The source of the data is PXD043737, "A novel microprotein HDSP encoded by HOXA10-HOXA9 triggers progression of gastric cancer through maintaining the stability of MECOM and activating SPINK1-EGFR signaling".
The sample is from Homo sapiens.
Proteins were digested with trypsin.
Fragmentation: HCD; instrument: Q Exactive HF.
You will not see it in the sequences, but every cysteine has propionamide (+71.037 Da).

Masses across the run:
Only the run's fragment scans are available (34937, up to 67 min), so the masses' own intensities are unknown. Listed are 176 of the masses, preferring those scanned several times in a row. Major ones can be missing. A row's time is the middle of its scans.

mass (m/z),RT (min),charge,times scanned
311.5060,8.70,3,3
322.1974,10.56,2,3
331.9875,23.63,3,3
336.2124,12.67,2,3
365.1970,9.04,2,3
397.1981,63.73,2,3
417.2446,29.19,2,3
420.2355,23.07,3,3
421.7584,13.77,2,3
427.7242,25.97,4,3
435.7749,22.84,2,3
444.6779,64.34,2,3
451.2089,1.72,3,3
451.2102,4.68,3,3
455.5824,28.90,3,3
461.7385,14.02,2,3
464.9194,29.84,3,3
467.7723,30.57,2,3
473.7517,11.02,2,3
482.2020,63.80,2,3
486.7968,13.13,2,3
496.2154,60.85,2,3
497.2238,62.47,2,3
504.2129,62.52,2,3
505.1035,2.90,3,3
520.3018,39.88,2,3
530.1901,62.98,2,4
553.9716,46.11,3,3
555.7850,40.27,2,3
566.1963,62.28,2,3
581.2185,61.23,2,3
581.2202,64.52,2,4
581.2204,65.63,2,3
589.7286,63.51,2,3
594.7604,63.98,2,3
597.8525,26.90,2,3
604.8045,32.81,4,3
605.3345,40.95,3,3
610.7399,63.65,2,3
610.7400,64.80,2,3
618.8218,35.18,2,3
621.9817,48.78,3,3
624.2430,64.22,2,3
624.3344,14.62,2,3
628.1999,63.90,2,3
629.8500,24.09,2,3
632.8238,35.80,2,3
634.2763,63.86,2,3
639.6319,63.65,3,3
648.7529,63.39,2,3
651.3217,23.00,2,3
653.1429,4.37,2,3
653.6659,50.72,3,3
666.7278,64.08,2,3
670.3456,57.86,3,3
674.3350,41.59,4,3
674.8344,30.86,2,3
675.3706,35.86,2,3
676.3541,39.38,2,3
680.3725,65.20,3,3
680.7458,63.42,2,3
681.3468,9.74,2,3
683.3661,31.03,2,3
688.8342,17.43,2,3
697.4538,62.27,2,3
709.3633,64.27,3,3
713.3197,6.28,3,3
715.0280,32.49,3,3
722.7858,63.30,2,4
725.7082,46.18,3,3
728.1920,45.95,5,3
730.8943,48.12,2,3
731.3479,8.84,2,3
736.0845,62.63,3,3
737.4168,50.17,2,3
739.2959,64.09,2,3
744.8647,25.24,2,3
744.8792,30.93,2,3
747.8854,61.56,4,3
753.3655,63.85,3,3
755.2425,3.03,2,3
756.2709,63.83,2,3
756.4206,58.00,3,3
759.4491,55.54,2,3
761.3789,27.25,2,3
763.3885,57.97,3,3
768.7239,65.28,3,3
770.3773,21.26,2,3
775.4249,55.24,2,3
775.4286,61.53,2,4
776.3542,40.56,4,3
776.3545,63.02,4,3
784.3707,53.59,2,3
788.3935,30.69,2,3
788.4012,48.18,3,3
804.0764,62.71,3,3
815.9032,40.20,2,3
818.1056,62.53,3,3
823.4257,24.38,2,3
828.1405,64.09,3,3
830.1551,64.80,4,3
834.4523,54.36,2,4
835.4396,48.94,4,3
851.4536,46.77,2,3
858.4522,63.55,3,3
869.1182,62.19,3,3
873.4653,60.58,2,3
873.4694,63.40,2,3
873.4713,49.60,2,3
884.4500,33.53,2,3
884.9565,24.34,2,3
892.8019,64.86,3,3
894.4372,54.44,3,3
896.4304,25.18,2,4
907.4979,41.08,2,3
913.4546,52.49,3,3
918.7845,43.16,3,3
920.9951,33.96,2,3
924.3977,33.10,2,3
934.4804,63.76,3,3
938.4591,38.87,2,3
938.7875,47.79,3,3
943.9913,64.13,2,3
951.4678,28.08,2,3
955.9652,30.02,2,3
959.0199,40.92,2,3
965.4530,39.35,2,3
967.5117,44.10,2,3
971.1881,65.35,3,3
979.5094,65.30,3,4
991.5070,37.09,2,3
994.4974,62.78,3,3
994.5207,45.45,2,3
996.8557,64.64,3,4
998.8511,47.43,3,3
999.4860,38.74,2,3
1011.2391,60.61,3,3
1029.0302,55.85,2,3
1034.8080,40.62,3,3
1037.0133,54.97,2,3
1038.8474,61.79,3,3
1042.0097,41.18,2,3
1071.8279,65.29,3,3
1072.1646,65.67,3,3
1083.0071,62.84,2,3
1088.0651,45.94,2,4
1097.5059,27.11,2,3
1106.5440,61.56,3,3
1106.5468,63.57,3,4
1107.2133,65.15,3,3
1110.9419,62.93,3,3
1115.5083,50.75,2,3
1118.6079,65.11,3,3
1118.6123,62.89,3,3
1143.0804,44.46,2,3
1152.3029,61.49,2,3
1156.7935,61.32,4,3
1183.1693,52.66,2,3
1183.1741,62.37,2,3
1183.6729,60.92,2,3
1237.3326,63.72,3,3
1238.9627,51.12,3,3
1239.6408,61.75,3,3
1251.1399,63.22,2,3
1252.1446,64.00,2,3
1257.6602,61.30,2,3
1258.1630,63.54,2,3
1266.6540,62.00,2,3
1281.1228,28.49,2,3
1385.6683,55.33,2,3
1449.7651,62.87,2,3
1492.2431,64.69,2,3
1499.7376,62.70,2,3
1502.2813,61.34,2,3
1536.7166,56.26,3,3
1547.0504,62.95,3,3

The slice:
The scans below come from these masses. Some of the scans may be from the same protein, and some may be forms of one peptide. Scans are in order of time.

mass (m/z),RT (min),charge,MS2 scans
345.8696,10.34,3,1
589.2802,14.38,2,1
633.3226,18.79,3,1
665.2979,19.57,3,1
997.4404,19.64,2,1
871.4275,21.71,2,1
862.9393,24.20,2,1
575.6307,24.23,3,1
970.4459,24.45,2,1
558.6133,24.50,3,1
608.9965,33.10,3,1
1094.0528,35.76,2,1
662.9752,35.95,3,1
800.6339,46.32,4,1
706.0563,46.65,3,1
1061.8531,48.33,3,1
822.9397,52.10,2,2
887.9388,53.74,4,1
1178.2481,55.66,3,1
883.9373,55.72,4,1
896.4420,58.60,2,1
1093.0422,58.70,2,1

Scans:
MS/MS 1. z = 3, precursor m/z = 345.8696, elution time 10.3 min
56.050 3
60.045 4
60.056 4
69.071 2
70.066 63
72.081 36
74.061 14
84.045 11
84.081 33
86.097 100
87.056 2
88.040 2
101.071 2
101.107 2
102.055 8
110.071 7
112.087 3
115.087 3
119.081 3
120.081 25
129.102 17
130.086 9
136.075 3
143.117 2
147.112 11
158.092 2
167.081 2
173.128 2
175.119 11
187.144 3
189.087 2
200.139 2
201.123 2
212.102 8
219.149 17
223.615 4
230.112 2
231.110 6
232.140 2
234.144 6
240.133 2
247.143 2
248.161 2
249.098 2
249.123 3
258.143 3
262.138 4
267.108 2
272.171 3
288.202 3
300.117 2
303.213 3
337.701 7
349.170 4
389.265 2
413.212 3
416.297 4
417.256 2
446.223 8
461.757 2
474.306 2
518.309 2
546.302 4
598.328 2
Candidate: LPNLGKHEK [0.90]
Protein: Creatine kinase B-type (CKB, P12277)
What each peak is: 86.097 Imm-L/I, 70.066 Imm-P, 84.081 Imm-K-17, 129.102 y1-18, 74.061 y1^2, 84.045 Imm-E-18, 147.112 y1, 130.086 y1-17, 212.102 int(PN), 102.055 Imm-E, 110.071 Imm-H, 413.212 y3, 258.143 y2-18, 598.328 y5, 267.108 int(HE), 87.056 Imm-N, 249.098 int(HE-18), 101.107 Imm-K, 461.757 y8^2

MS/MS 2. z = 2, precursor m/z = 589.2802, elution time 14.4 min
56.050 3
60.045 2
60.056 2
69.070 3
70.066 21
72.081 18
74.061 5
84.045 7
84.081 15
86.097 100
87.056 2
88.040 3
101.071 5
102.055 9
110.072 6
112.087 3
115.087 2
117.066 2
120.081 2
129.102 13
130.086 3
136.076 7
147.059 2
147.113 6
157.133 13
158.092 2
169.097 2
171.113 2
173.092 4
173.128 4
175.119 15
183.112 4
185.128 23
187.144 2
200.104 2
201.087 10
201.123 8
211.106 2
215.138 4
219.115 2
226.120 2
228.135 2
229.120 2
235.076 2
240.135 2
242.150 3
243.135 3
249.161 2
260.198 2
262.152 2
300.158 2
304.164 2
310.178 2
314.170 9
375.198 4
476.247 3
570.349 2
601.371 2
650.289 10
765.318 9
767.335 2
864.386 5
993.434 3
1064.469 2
Candidate: IAEVDCTAER [0.99]
Protein: Thioredoxin domain-containing protein 5 (TXNDC5, Q8NBS9)
What each peak is: 86.097 Imm-L/I, 185.128 b2, 72.081 Imm-V, 175.119 y1, 157.133 a2, 201.087 int(AE), 650.289 y5, 102.055 Imm-E, 765.318 y6, 314.170 b3, 201.123 int(EV-28), 84.045 Imm-E-18, 864.386 y7, 74.061 Imm-T, 173.092 int(TA), 375.198 y3, 476.247 y4, 112.087 Imm-R-17, 993.434 y8, 88.040 Imm-D, 158.092 y1-17, 211.106 int(EV-18), 1064.469 y9, 300.158 int(AEV), 304.164 y2, 229.120 int(EV)

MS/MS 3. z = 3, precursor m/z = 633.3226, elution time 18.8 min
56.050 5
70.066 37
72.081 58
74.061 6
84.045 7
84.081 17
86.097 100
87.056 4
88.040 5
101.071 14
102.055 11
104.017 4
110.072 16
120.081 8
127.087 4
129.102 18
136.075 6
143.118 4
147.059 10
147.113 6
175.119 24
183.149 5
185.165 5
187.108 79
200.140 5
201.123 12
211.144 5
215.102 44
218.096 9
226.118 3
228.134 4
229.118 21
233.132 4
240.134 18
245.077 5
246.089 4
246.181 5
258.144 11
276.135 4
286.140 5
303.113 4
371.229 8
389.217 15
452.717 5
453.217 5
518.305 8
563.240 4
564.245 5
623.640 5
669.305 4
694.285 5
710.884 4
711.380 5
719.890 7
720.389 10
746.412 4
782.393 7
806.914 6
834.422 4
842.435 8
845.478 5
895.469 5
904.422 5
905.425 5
Candidate: DVACGANHTLVLDSQKR [0.90]
Protein: Protein RCC2 (RCC2, Q9P258)
What each peak is: 86.097 Imm-L/I, 187.108 a2, 72.081 Imm-V, 215.102 b2, 175.119 y1, 229.118 int(LD), 84.081 Imm-K-17, 110.072 Imm-H, 101.071 Imm-Q, 201.123 int(LD-28), 258.144 a3, 720.389 y13^2 iso1, 218.096 int(AC-28), 842.435 y15^2, 518.305 y4, 719.890 y13^2, 84.045 Imm-Q-17, 74.061 Imm-T, 806.914 y14^2, 88.040 a1, 711.380 y13-17^2, 286.140 b3, 845.478 y7, 246.089 int(AC), 746.412 y6, 303.113 int(ACG), 87.056 Imm-N, 710.884 y13-18^2

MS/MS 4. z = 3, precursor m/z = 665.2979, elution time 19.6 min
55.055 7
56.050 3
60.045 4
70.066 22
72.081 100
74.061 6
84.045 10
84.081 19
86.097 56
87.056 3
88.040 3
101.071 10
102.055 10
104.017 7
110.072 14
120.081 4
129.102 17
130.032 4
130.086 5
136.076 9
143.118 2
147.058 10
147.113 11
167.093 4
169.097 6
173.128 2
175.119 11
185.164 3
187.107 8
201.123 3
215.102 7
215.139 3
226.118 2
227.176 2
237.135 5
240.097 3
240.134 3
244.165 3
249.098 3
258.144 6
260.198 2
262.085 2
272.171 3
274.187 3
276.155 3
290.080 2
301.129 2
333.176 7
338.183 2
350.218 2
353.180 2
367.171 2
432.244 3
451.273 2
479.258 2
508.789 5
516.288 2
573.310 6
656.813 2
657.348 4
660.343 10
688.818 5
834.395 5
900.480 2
Candidate: VDCTQHYELCSGNQVR [0.99]
Protein: Thioredoxin domain-containing protein 5 (TXNDC5, Q8NBS9)
What each peak is: 72.081 Imm-V, 86.097 Imm-L/I, 110.072 Imm-H, 175.119 y1, 660.343 y6, 102.055 Imm-E, 101.071 Imm-Q, 84.045 Imm-E-18, 136.076 Imm-Y, 187.107 a2, 215.102 b2, 573.310 y5, 74.061 Imm-T, 688.818 y11^2, 834.395 y7, 60.045 Imm-S, 87.056 Imm-N, 274.187 y2, 88.040 Imm-D, 367.171 int(TQH), 301.129 int(HY), 262.085 int(CS), 290.080 int(DC), 516.288 y4

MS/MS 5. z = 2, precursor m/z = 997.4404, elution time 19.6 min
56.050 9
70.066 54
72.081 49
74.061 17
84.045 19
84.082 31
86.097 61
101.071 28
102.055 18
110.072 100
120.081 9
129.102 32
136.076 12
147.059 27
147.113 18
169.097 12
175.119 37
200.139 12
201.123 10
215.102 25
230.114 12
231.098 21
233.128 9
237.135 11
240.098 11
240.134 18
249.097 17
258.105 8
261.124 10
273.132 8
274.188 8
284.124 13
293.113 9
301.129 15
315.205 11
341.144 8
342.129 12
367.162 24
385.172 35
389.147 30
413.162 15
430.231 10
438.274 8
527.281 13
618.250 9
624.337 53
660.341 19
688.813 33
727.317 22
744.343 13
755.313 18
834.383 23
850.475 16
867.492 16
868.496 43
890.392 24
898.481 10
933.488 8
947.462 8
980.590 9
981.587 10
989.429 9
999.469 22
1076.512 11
Same neutral mass as scan 4, in a different charge state and at about the same time. Shared peaks include that scan's b2, y1, y2, y6, y7 and y11^2.
Candidate: VDCTQHYELCSGNQVR [0.99]
Protein: Thioredoxin domain-containing protein 5 (TXNDC5, Q8NBS9)
What each peak is: 110.072 Imm-H, 86.097 Imm-L/I, 72.081 Imm-V, 175.119 y1, 688.813 y11^2, 389.147 b3, 101.071 Imm-Q, 215.102 b2, 890.392 y14^2, 834.383 y7, 727.317 a6, 84.045 Imm-E-18, 660.341 y6, 755.313 b6, 102.055 Imm-E, 74.061 Imm-T, 744.343 y12-17^2, 136.076 Imm-Y, 1076.512 y9, 618.250 b5, 274.188 y2, 947.462 y8

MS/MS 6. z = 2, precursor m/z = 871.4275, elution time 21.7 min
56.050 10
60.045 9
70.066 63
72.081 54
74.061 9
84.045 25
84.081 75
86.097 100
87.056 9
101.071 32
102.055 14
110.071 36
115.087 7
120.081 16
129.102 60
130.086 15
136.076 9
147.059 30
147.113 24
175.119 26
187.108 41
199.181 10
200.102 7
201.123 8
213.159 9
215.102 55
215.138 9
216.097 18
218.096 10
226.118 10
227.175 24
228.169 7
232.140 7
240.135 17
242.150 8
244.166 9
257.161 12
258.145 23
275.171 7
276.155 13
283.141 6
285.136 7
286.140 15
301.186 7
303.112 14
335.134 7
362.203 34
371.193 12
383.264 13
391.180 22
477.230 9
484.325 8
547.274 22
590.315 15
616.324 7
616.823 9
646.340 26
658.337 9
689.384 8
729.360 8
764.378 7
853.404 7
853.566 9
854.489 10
Compared with scan 3, this peptide measures about 156.11 Da lighter. The peaks in common include scan 3's b2 and b3. Shifted by that mass, divided by the ion's charge: scan 3's y4 to 362.203 (y3 here), y6 to 590.315 (y5 here), y7 to 689.384 (y6 here), y15^2 to 764.378 (y14^2 here).
Candidate: DVACGANHTLVLDSQK [0.99]
Protein: Protein RCC2 (RCC2, Q9P258)
What each peak is: 86.097 Imm-L/I, 84.081 Imm-K-17, 129.102 y1-18, 215.102 b2, 72.081 Imm-V, 187.108 a2, 110.071 Imm-H, 362.203 y3, 101.071 Imm-Q, 84.045 Imm-Q-17, 147.113 y1, 258.145 a3, 286.140 b3, 590.315 y5, 130.086 y1-17, 303.112 int(ACG), 257.161 y2-18, 74.061 Imm-T, 477.230 y4, 60.045 Imm-S, 87.056 Imm-N, 689.384 y6, 764.378 y14^2, 275.171 y2

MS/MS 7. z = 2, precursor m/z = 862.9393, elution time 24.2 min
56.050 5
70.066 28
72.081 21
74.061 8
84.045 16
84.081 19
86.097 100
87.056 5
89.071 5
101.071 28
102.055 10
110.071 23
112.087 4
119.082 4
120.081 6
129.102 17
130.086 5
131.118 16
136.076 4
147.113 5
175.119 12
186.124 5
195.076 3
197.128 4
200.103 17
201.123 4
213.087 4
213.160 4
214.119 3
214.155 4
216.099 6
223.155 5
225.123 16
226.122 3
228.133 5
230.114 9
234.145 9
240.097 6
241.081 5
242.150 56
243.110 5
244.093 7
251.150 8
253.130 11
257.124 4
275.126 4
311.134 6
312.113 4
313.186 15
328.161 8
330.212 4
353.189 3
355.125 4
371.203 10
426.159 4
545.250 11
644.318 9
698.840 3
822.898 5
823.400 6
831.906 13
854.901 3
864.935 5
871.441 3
Candidate: LQAQQDAVNIVCHSK [0.99]
Protein: 26S proteasome non-ATPase regulatory subunit 4 (PSMD4, P55036)
What each peak is: 86.097 Imm-L/I, 242.150 b2, 101.071 Imm-Q, 110.071 Imm-H, 72.081 Imm-V, 84.081 Imm-K-17, 200.103 int(QA), 129.102 y1-18, 84.045 Imm-Q-17, 225.123 b2-17, 313.186 b3, 545.250 y4, 371.203 y3, 234.145 y2, 644.318 y5, 328.161 int(QAQ), 244.093 int(QD), 216.099 int(QD-28), 186.124 int(VN-28), 147.113 y1, 87.056 Imm-N, 228.133 int(NI), 130.086 y1-17, 257.124 int(QQ), 312.113 int(CH), 213.160 int(IV), 214.155 a2, 871.441 y7, 353.189 y3-18, 214.119 int(VN)

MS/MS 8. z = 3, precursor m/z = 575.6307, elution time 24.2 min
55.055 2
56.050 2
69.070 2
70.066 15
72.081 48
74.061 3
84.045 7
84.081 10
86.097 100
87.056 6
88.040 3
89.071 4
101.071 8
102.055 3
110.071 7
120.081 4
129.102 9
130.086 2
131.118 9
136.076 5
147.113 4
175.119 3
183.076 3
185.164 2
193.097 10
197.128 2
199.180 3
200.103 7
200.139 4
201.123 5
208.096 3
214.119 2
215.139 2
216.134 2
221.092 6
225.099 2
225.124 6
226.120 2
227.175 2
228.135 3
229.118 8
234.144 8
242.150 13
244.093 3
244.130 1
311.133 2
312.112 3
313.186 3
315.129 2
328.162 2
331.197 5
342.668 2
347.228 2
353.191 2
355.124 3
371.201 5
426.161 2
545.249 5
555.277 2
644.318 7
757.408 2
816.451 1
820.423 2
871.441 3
Same neutral mass as scan 7, in a different charge state and at about the same time. Recurring here: scan 7's b2, b3, y1, y2, y3, y4, y5 and y7.
Candidate: LQAQQDAVNIVCHSK [0.99]
Protein: 26S proteasome non-ATPase regulatory subunit 4 (PSMD4, P55036)
What each peak is: 86.097 Imm-L/I, 72.081 Imm-V, 242.150 b2, 84.081 Imm-K-17, 129.102 y1-18, 101.071 Imm-Q, 234.144 y2, 84.045 Imm-Q-17, 110.071 Imm-H, 644.318 y5, 200.103 int(QA), 87.056 Imm-N, 225.124 b2-17, 371.201 y3, 545.249 y4, 147.113 y1, 200.139 int(NI-28), 312.112 int(CH), 74.061 y1^2, 88.040 Imm-D, 871.441 y7, 228.135 int(NI), 244.093 int(QD), 313.186 b3, 216.134 y2-18, 315.129 int(QDA), 225.099 int(HS), 214.119 int(VN), 130.086 y1-17, 353.191 y3-18, 328.162 int(QAQ), 757.408 y6

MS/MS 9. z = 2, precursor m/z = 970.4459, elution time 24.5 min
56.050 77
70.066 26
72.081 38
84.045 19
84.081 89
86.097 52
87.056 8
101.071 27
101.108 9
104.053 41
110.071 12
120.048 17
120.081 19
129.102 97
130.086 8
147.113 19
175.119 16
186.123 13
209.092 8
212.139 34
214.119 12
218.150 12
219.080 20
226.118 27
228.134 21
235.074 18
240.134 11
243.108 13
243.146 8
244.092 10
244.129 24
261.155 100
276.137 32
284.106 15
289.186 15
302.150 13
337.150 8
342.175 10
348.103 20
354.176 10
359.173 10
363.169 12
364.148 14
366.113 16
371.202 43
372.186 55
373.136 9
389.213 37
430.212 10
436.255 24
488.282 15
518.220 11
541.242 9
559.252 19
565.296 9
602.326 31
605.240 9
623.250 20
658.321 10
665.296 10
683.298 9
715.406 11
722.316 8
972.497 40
Candidate: M[+15.9949]SMKEVDEQMLNVQNK [0.90]; or MSM[+15.9949]KEVDEQMLNVQNK [0.10]
These differ only in where the modification sits.
Protein: Tubulin beta chain (TUBB, P07437) (or a close relative)
What each peak is for the leading candidate: 261.155 y2, 129.102 y1-18, 84.081 Imm-K-17, 372.186 y3-17, 86.097 Imm-L/I, 371.202 y3-18, 104.053 Imm-M, 72.081 Imm-V, 389.213 y3, 602.326 y5, 101.071 Imm-Q, 244.129 y2-17, 623.250 b5, 348.103 b3-18, 84.045 Imm-E-18, 147.113 y1, 559.252 b5-64, 235.074 b2, 120.048 a1, 366.113 b3, 488.282 y4, 715.406 y6, 359.173 int(MLN), 658.321 b6-64, 342.175 int(NVQ), 430.212 b4-64, 605.240 b5-18, 373.136 int(DEQ), 101.108 Imm-K, 130.086 y1-17, 87.056 Imm-N, 722.316 b6, 243.146 y2-18

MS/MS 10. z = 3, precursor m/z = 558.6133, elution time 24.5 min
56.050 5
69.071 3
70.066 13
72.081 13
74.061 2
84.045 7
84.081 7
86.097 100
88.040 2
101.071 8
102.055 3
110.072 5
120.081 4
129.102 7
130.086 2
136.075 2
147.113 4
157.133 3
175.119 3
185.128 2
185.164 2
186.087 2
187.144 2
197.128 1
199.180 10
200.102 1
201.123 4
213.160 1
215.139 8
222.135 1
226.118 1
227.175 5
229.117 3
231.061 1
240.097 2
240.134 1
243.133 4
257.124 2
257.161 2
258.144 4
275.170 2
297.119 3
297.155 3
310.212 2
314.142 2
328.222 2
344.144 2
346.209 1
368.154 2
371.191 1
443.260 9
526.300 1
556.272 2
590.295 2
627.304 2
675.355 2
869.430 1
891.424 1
Candidate: LEQGQAIDDLM[+15.9949]PAQK isolated at M+1 [0.90]
Protein: Creatine kinase B-type (CKB, P12277)
What each peak is: 86.097 Imm-L/I, 70.066 Imm-P, 443.260 y4, 101.071 Imm-Q, 215.139 a2, 84.045 Imm-E-18, 129.102 y1-18, 84.081 Imm-K-17, 243.133 b2, 147.113 y1, 201.123 int(ID-28), 258.144 y2-17, 229.117 int(ID), 102.055 Imm-E, 297.155 int(PAQ), 157.133 int(AI-28), 186.087 int(QG), 130.086 y1-17, 88.040 Imm-D, 185.128 int(AI), 627.304 b6, 275.170 y2, 590.295 y5, 74.061 y1^2, 344.144 int(IDD), 257.161 y2-18, 556.272 b5, 257.124 int(GQA), 346.209 y3, 371.191 b3, 222.135 y4^2, 526.300 y5-64, 869.430 y8-64, 231.061 int(DD), 200.102 int(QA)

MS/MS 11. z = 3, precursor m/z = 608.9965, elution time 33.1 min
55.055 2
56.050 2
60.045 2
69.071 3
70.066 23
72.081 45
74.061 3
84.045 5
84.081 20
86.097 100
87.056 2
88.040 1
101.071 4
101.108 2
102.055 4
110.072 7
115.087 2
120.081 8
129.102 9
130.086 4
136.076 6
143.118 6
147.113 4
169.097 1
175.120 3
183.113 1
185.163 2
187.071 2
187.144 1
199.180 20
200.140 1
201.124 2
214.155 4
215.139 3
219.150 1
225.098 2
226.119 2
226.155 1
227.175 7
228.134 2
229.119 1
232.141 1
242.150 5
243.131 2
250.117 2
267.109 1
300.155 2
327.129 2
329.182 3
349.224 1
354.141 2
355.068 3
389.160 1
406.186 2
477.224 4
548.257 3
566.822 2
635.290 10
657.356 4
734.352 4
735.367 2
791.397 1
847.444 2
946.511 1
Candidate: LIEGLSHEVIVSAACGR [0.99]
Protein: Protein RCC2 (RCC2, Q9P258)
What each peak is: 86.097 Imm-L/I, 72.081 Imm-V, 199.180 a2, 635.290 y6, 110.072 Imm-H, 227.175 b2, 84.045 Imm-E-18, 734.352 y7, 102.055 Imm-E, 477.224 y4, 548.257 y5, 175.120 y1, 329.182 int(VSAA), 215.139 int(IE-28), 406.186 y3, 847.444 y8, 201.124 int(LS), 243.131 int(IE), 354.141 int(SHE), 735.367 y14^2, 225.098 int(SH), 60.045 Imm-S, 300.155 int(IEG), 187.071 int(EG), 232.141 y2, 229.119 int(EV), 267.109 int(HE), 183.113 int(LS-18), 389.160 y3-17, 791.397 y15-17^2, 946.511 y9

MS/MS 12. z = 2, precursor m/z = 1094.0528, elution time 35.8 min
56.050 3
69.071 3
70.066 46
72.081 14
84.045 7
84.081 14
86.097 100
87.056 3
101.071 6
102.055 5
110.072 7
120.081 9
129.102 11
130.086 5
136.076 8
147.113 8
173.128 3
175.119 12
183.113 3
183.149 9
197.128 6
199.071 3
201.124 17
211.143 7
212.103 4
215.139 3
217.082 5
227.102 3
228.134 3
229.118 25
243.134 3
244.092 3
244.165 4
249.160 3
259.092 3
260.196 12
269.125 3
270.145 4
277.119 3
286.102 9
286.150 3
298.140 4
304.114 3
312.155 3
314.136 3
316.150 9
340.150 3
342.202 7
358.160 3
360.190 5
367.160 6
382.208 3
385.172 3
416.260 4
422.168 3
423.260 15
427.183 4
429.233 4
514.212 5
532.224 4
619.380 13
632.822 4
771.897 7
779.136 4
Candidate: no confident match

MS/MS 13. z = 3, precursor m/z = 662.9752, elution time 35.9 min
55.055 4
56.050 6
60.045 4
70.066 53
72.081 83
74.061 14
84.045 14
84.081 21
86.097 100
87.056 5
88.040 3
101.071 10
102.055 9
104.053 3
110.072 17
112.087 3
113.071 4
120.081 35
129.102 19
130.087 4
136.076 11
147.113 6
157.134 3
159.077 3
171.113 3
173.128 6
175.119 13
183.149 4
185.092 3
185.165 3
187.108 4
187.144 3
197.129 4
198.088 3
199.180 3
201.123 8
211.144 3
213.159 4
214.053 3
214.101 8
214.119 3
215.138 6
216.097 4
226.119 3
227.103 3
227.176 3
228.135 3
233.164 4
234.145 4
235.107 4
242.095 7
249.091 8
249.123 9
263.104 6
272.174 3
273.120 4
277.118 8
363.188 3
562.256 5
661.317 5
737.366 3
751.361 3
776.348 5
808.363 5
Candidate: GTGGVDTAAVGGVFDVSNADR with a sodium ion in place of a proton (+21.982 Da) (unlocalised) [0.35]
Protein: Creatine kinase B-type (CKB, P12277), if the peptide is right
What each peak is: 72.081 Imm-V, 120.081 Imm-F, 74.061 Imm-T, 175.119 y1, 661.317 y6, 562.256 y5, 87.056 Imm-N, 808.363 y16^2, 216.097 b3, 60.045 Imm-S, 273.120 b4, 112.087 Imm-R-17, 159.077 b2, 214.119 int(GGV), 88.040 Imm-D, 198.088 b3-18, 228.135 int(AVG)

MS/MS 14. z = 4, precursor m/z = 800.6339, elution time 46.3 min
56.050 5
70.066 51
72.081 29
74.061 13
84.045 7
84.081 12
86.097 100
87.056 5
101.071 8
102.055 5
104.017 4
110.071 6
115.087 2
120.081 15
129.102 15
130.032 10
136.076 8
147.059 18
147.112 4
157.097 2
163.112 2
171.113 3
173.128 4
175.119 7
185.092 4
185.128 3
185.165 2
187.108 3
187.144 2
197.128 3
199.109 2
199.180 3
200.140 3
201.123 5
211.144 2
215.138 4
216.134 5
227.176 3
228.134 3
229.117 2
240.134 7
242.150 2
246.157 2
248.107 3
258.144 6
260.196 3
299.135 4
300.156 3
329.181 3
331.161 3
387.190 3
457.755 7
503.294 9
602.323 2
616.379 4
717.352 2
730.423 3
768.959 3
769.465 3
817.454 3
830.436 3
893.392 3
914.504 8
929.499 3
Candidate: SKDYEFM[+15.9949]WNPHLGYILTCPSNLGTGLR [0.90]
Protein: Creatine kinase B-type (CKB, P12277)
What each peak is: 86.097 Imm-L/I, 70.066 Imm-P, 120.081 Imm-F, 74.061 Imm-T, 84.081 Imm-K-17, 503.294 y5, 136.076 Imm-Y, 914.504 y9, 84.045 Imm-E-18, 175.119 y1, 457.755 y9^2, 110.071 Imm-H, 102.055 Imm-E, 87.056 Imm-N, 216.134 b2, 215.138 int(LT), 616.379 y6, 185.092 int(PS), 299.135 int(PSN), 171.113 int(LG), 730.423 y7, 228.134 int(NL), 197.128 int(LT-18), 200.140 int(NL-28), 329.181 int(LGTG), 331.161 b3, 817.454 y8, 199.180 int(IL-28), 227.176 int(IL), 157.097 int(PS-28), 199.109 b2-17, 187.144 int(LT-28)

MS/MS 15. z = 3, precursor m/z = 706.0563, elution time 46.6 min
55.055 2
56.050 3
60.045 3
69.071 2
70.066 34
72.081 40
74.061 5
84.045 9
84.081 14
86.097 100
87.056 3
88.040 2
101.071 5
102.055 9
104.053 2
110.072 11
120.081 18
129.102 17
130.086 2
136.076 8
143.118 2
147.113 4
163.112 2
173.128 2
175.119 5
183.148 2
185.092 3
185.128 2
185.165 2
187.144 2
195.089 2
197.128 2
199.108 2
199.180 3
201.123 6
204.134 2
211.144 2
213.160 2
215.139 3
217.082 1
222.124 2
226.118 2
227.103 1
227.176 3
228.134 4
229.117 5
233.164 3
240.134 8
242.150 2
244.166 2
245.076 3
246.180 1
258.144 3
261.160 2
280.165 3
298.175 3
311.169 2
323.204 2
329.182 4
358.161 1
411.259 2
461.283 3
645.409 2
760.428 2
Candidate: EKAPSIIFIDELDAIGTKR [0.45]
Protein: 26S proteasome regulatory subunit 6A (PSMC3, P17980), if the peptide is right
What each peak is: 86.097 Imm-L/I, 70.066 Imm-P, 120.081 Imm-F, 84.081 Imm-K-17, 84.045 Imm-E-18, 102.055 a1, 240.134 b2-18, 201.123 int(SI), 175.119 y1, 74.061 Imm-T, 229.117 int(ID), 329.182 b3, 233.164 int(IF-28), 298.175 int(PSI), 245.076 int(DE), 258.144 b2, 199.180 int(II-28), 185.092 int(PS), 60.045 Imm-S, 461.283 y4, 227.176 int(II), 280.165 int(PSI-18), 311.169 b3-18, 88.040 Imm-D, 173.128 int(SI-28), 261.160 int(IF), 242.150 int(AIG), 645.409 y6, 760.428 y7, 411.259 int(PSII), 185.128 int(AI), 323.204 y6^2, 358.161 int(IDE), 217.082 int(DE-28)

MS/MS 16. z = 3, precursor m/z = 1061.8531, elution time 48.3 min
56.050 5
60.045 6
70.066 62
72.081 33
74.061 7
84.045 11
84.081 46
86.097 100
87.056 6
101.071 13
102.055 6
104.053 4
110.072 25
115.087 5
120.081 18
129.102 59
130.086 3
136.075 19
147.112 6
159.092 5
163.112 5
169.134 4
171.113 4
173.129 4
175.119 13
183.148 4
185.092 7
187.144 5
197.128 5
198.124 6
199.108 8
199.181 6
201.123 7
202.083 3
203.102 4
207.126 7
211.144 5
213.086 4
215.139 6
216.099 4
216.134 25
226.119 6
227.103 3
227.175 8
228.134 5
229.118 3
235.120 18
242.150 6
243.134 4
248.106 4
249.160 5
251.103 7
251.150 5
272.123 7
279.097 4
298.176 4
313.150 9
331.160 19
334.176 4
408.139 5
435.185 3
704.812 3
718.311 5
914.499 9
Compared with scan 14, this peptide measures about 15.97 Da lighter. Shared peaks include scan 14's b2, b3, y1 and y9.
Candidate: SKDYEFMWNPHLGYILTCPSNLGTGLR [0.60]
Protein: Creatine kinase B-type (CKB, P12277), if the peptide is right
What each peak is: 86.097 Imm-L/I, 70.066 Imm-P, 84.081 Imm-K-17, 216.134 b2, 110.072 Imm-H, 136.075 Imm-Y, 331.160 b3, 235.120 int(PH), 120.081 Imm-F, 175.119 y1, 84.045 Imm-E-18, 313.150 b3-18, 914.499 y9, 199.108 b2-17, 227.175 int(IL), 185.092 int(PS), 207.126 int(PH-28), 74.061 Imm-T, 251.103 int(DY-28), 102.055 Imm-E, 215.139 int(LT), 87.056 Imm-N, 199.181 int(IL-28), 60.045 a1, 198.124 b2-18, 159.092 Imm-W, 197.128 int(LT-18), 228.134 int(NL), 718.311 b11^2, 408.139 int(DYE), 187.144 int(LT-28), 251.150 int(HL), 104.053 Imm-M, 171.113 int(LG), 279.097 int(DY), 334.176 int(LGY), 216.099 int(GTG), 202.083 int(SN)

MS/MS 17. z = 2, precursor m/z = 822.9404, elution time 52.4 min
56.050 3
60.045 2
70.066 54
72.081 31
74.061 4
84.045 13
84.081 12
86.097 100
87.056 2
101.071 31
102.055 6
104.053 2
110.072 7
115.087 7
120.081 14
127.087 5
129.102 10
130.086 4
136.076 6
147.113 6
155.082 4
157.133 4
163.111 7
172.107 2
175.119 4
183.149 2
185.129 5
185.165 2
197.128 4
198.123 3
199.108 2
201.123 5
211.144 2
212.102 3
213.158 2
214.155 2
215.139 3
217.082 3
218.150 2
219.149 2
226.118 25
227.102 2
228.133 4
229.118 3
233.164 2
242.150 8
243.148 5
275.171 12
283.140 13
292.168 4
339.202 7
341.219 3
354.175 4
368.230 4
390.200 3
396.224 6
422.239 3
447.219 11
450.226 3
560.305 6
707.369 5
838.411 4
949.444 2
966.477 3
Candidate: LAGPQLVQMFIGDGAK [0.99]
Protein: 26S proteasome regulatory subunit 6A (PSMC3, P17980)
What each peak is: 86.097 Imm-L/I, 70.066 Imm-P, 101.071 Imm-Q, 72.081 Imm-V, 226.118 int(PQ), 120.081 Imm-F, 283.140 int(GPQ), 84.045 Imm-Q-17, 84.081 Imm-K-17, 275.171 y3, 447.219 y5, 129.102 y1-18, 242.150 b3, 339.202 b4, 396.224 int(GPQL), 147.113 y1, 560.305 y6, 707.369 y7, 201.123 y2-17, 127.087 int(GP-28), 185.129 b2, 228.133 int(VQ), 155.082 int(GP), 157.133 a2, 354.175 int(AGPQ), 838.411 y8, 130.086 y1-17, 966.477 y9, 198.123 int(PQ-28), 341.219 int(QLV), 390.200 y4, 213.158 int(LV), 104.053 Imm-M, 949.444 y9-17, 185.165 int(LV-28), 214.155 a3, 218.150 y2

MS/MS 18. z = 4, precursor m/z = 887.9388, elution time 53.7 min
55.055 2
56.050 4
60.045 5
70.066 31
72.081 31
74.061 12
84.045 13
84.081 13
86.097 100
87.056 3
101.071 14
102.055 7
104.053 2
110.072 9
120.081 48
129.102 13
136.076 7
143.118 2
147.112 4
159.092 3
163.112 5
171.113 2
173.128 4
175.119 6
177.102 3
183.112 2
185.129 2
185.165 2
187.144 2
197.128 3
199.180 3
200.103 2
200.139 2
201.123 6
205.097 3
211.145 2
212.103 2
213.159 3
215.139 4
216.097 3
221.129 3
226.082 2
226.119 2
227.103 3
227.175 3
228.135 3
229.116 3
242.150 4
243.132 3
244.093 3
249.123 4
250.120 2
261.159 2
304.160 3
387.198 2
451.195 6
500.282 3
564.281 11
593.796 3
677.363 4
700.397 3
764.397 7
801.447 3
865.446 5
Candidate: KLADQCTGLQGFLVFHSFGGGTGSGFTSLLM[+15.9949]ER [0.90]
Protein: Tubulin alpha-1B chain (TUBA1B, P68363) (or a close relative)
What each peak is: 86.097 Imm-L/I, 120.081 Imm-F, 72.081 Imm-V, 101.071 Imm-Q, 84.081 Imm-K-17, 84.045 Imm-E-18, 74.061 Imm-T, 564.281 y4, 110.072 Imm-H, 764.397 y6, 102.055 Imm-E, 175.119 y1, 201.123 int(SL), 451.195 y3, 865.446 y7, 60.045 Imm-S, 677.363 y5, 173.128 int(SL-28), 249.123 int(FT), 242.150 int(LQ), 500.282 y4-64, 700.397 y6-64, 177.102 int(GF-28), 593.796 b11^2, 216.097 int(GGT), 199.180 int(LL-28), 221.129 int(FT-28), 244.093 int(DQ), 227.175 int(LL), 304.160 y2, 205.097 int(GF), 213.159 int(LV), 801.447 y7-64, 171.113 int(GL), 143.118 int(GL-28), 104.053 Imm-M, 387.198 y3-64, 185.129 int(LA), 185.165 int(LV-28), 183.112 int(SL-18), 261.159 int(FL)

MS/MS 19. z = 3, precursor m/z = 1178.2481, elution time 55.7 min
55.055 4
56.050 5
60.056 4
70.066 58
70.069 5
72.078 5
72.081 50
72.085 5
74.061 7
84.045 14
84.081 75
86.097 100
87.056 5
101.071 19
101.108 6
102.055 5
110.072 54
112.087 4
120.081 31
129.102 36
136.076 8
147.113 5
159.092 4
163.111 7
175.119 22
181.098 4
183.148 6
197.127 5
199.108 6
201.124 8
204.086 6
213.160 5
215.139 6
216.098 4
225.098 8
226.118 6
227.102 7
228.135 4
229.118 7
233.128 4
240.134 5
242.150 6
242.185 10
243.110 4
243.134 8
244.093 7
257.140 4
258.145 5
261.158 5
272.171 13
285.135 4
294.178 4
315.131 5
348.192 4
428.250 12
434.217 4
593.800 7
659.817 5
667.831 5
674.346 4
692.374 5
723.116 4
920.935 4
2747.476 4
Candidate: KLADQCTGLQGFLVFHSFGGGTGSGFTSLLMER [0.60]
Protein: Tubulin alpha-1B chain (TUBA1B, P68363) (or a close relative), if the peptide is right
What each peak is: 86.097 Imm-L/I, 84.081 Imm-K-17, 110.072 Imm-H, 72.081 Imm-V, 120.081 Imm-F, 175.119 y1, 101.071 Imm-Q, 84.045 Imm-E-18, 428.250 b4, 242.185 b2, 593.800 b11^2, 74.061 Imm-T, 101.108 a1, 102.055 Imm-E, 315.131 int(ADQ), 920.935 y18^2, 216.098 int(GGT), 112.087 Imm-R-17

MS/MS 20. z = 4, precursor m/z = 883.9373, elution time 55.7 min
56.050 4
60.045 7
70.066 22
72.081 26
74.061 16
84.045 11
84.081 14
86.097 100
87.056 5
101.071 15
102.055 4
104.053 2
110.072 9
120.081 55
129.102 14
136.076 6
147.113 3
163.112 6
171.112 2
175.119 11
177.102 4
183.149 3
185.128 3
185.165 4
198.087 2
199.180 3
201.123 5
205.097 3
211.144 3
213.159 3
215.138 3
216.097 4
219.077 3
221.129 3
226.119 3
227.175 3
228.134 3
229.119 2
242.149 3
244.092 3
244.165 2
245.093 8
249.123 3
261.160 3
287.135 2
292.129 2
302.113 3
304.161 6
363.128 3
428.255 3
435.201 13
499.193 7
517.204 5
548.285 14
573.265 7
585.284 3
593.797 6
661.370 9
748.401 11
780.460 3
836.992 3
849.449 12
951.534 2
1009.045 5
Compared with scan 18, this peptide measures about 16.01 Da lighter. Shared peaks include that scan's b11^2, y1 and y2. Moved by the same mass: that scan's y4 to 548.285, y5 to 661.370, y6 to 748.401, y7 to 849.449.
Candidate: KLADQCTGLQGFLVFHSFGGGTGSGFTSLLMER [0.90]
Protein: Tubulin alpha-1B chain (TUBA1B, P68363) (or a close relative)
What each peak is: 86.097 Imm-L/I, 120.081 Imm-F, 72.081 Imm-V, 74.061 Imm-T, 101.071 Imm-Q, 84.081 Imm-K-17, 548.285 y4, 435.201 y3, 849.449 y7, 748.401 y6, 84.045 Imm-E-18, 175.119 y1, 661.370 y5, 110.072 Imm-H, 60.045 Imm-S, 304.161 y2, 593.797 b11^2, 201.123 int(SL), 177.102 int(GF-28), 185.165 int(LV-28), 102.055 Imm-E, 216.097 int(GGT), 205.097 int(GF), 249.123 int(FT), 213.159 int(LV), 261.160 int(FL), 227.175 int(LL), 199.180 int(LL-28), 585.284 b11-17^2, 244.092 int(DQ), 242.149 int(LQ), 221.129 int(FT-28), 185.128 int(LA), 198.087 int(GGT-18), 292.129 int(SFG), 287.135 y2-17, 171.112 int(GL), 104.053 Imm-M

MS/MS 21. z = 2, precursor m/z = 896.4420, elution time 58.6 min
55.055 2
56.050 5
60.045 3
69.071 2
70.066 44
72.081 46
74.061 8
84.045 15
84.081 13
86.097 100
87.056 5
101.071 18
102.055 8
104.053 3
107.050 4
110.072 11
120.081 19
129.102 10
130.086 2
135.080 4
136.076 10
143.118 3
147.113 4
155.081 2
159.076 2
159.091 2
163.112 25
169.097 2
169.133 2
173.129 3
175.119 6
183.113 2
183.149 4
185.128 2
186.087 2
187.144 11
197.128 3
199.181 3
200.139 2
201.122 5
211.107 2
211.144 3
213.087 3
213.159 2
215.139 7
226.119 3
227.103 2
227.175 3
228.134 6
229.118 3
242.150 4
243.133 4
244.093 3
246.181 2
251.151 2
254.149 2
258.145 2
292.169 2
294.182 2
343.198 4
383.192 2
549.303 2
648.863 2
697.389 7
Candidate: no reliable match

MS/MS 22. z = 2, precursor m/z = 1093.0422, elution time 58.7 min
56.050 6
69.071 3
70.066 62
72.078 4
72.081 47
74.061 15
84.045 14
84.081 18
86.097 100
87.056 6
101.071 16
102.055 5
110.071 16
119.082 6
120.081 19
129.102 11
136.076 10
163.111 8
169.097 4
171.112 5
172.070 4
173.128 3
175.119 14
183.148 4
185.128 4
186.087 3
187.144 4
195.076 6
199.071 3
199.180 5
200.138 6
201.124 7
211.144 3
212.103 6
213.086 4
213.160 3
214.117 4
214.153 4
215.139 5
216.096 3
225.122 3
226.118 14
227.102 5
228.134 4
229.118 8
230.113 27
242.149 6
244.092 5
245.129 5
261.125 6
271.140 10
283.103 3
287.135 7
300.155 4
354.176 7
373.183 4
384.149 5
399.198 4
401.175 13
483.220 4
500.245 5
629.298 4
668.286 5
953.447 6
Candidate: TQGNVFATDAILATLMSCTR isolated at M+1 [0.65]; or NATNVEQSFM[+15.9949]TMAAEIKKR [0.10]
More than one peptide fits the precursor and some of the fragments.
Protein: Eukaryotic translation initiation factor 3 subunit D (EIF3D, O15371), if the peptide is right
What each peak is for the leading candidate: 86.097 Imm-L/I, 72.081 Imm-V, 230.113 b2, 120.081 Imm-F, 101.071 Imm-Q, 74.061 a1, 84.045 Imm-Q-17, 175.119 y1, 401.175 b4, 271.140 int(GNV), 287.135 b3, 87.056 Imm-N, 212.103 b2-18, 953.447 y8, 384.149 b4-17, 500.245 b5, 215.139 int(TL), 668.286 y5, 245.129 int(LM), 214.117 int(NV), 185.128 int(AI), 172.070 int(GN), 213.086 b2-17, 629.298 b6-18, 373.183 a4, 399.198 int(QGNV), 483.220 b5-17, 187.144 int(TL-28), 300.155 int(DAI), 186.087 int(QG)

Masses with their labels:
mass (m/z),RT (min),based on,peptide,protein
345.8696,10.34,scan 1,LPNLGKHEK,CKB
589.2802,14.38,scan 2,IAEVDCTAER,TXNDC5
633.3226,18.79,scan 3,DVACGANHTLVLDSQKR,RCC2
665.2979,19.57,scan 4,VDCTQHYELCSGNQVR,TXNDC5
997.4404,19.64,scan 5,VDCTQHYELCSGNQVR,TXNDC5
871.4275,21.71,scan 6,DVACGANHTLVLDSQK,RCC2
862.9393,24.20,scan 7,LQAQQDAVNIVCHSK,PSMD4
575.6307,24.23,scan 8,LQAQQDAVNIVCHSK,PSMD4
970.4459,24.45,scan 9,M[+15.9949]SMKEVDEQMLNVQNK (site uncertain),TUBB (or a close relative)
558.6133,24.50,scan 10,LEQGQAIDDLM[+15.9949]PAQK isolated at M+1,CKB
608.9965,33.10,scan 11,LIEGLSHEVIVSAACGR,RCC2
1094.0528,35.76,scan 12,unknown,-
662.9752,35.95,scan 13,"GTGGVDTAAVGGVFDVSNADR, carrying a sodium ion in place of a proton (+21.982 Da) at an undetermined site (only a guess)","CKB, if the peptide is right"
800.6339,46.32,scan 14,SKDYEFM[+15.9949]WNPHLGYILTCPSNLGTGLR,CKB
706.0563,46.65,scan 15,EKAPSIIFIDELDAIGTKR (only a guess),"PSMC3, if the peptide is right"
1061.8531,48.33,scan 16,SKDYEFMWNPHLGYILTCPSNLGTGLR (uncertain),"CKB, if the peptide is right"
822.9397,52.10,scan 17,LAGPQLVQMFIGDGAK,PSMC3
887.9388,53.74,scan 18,KLADQCTGLQGFLVFHSFGGGTGSGFTSLLM[+15.9949]ER,TUBA1B (or a close relative)
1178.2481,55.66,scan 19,KLADQCTGLQGFLVFHSFGGGTGSGFTSLLMER (uncertain),"TUBA1B (or a close relative), if the peptide is right"
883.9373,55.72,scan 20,KLADQCTGLQGFLVFHSFGGGTGSGFTSLLMER,TUBA1B (or a close relative)
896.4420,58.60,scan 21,unknown,-
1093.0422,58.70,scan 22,TQGNVFATDAILATLMSCTR isolated at M+1 (uncertain),"EIF3D, if the peptide is right"

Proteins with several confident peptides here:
- Scans 1, 10 and 14: 3 peptides of Creatine kinase B-type (CKB, P12277). These scans cover residues 266-292, 299-307 and 367-381 of its 381 residues. Scans 13 and 16 may belong here too.
- Scans 2, 4 and 5: 2 peptides of Thioredoxin domain-containing protein 5 (TXNDC5, Q8NBS9). These scans cover residues 245-260 and 376-385 of its 432 residues.
- Scans 3, 6 and 11: 3 peptides of Protein RCC2 (RCC2, Q9P258). These scans cover residues 195-211 and 334-350 of its 522 residues.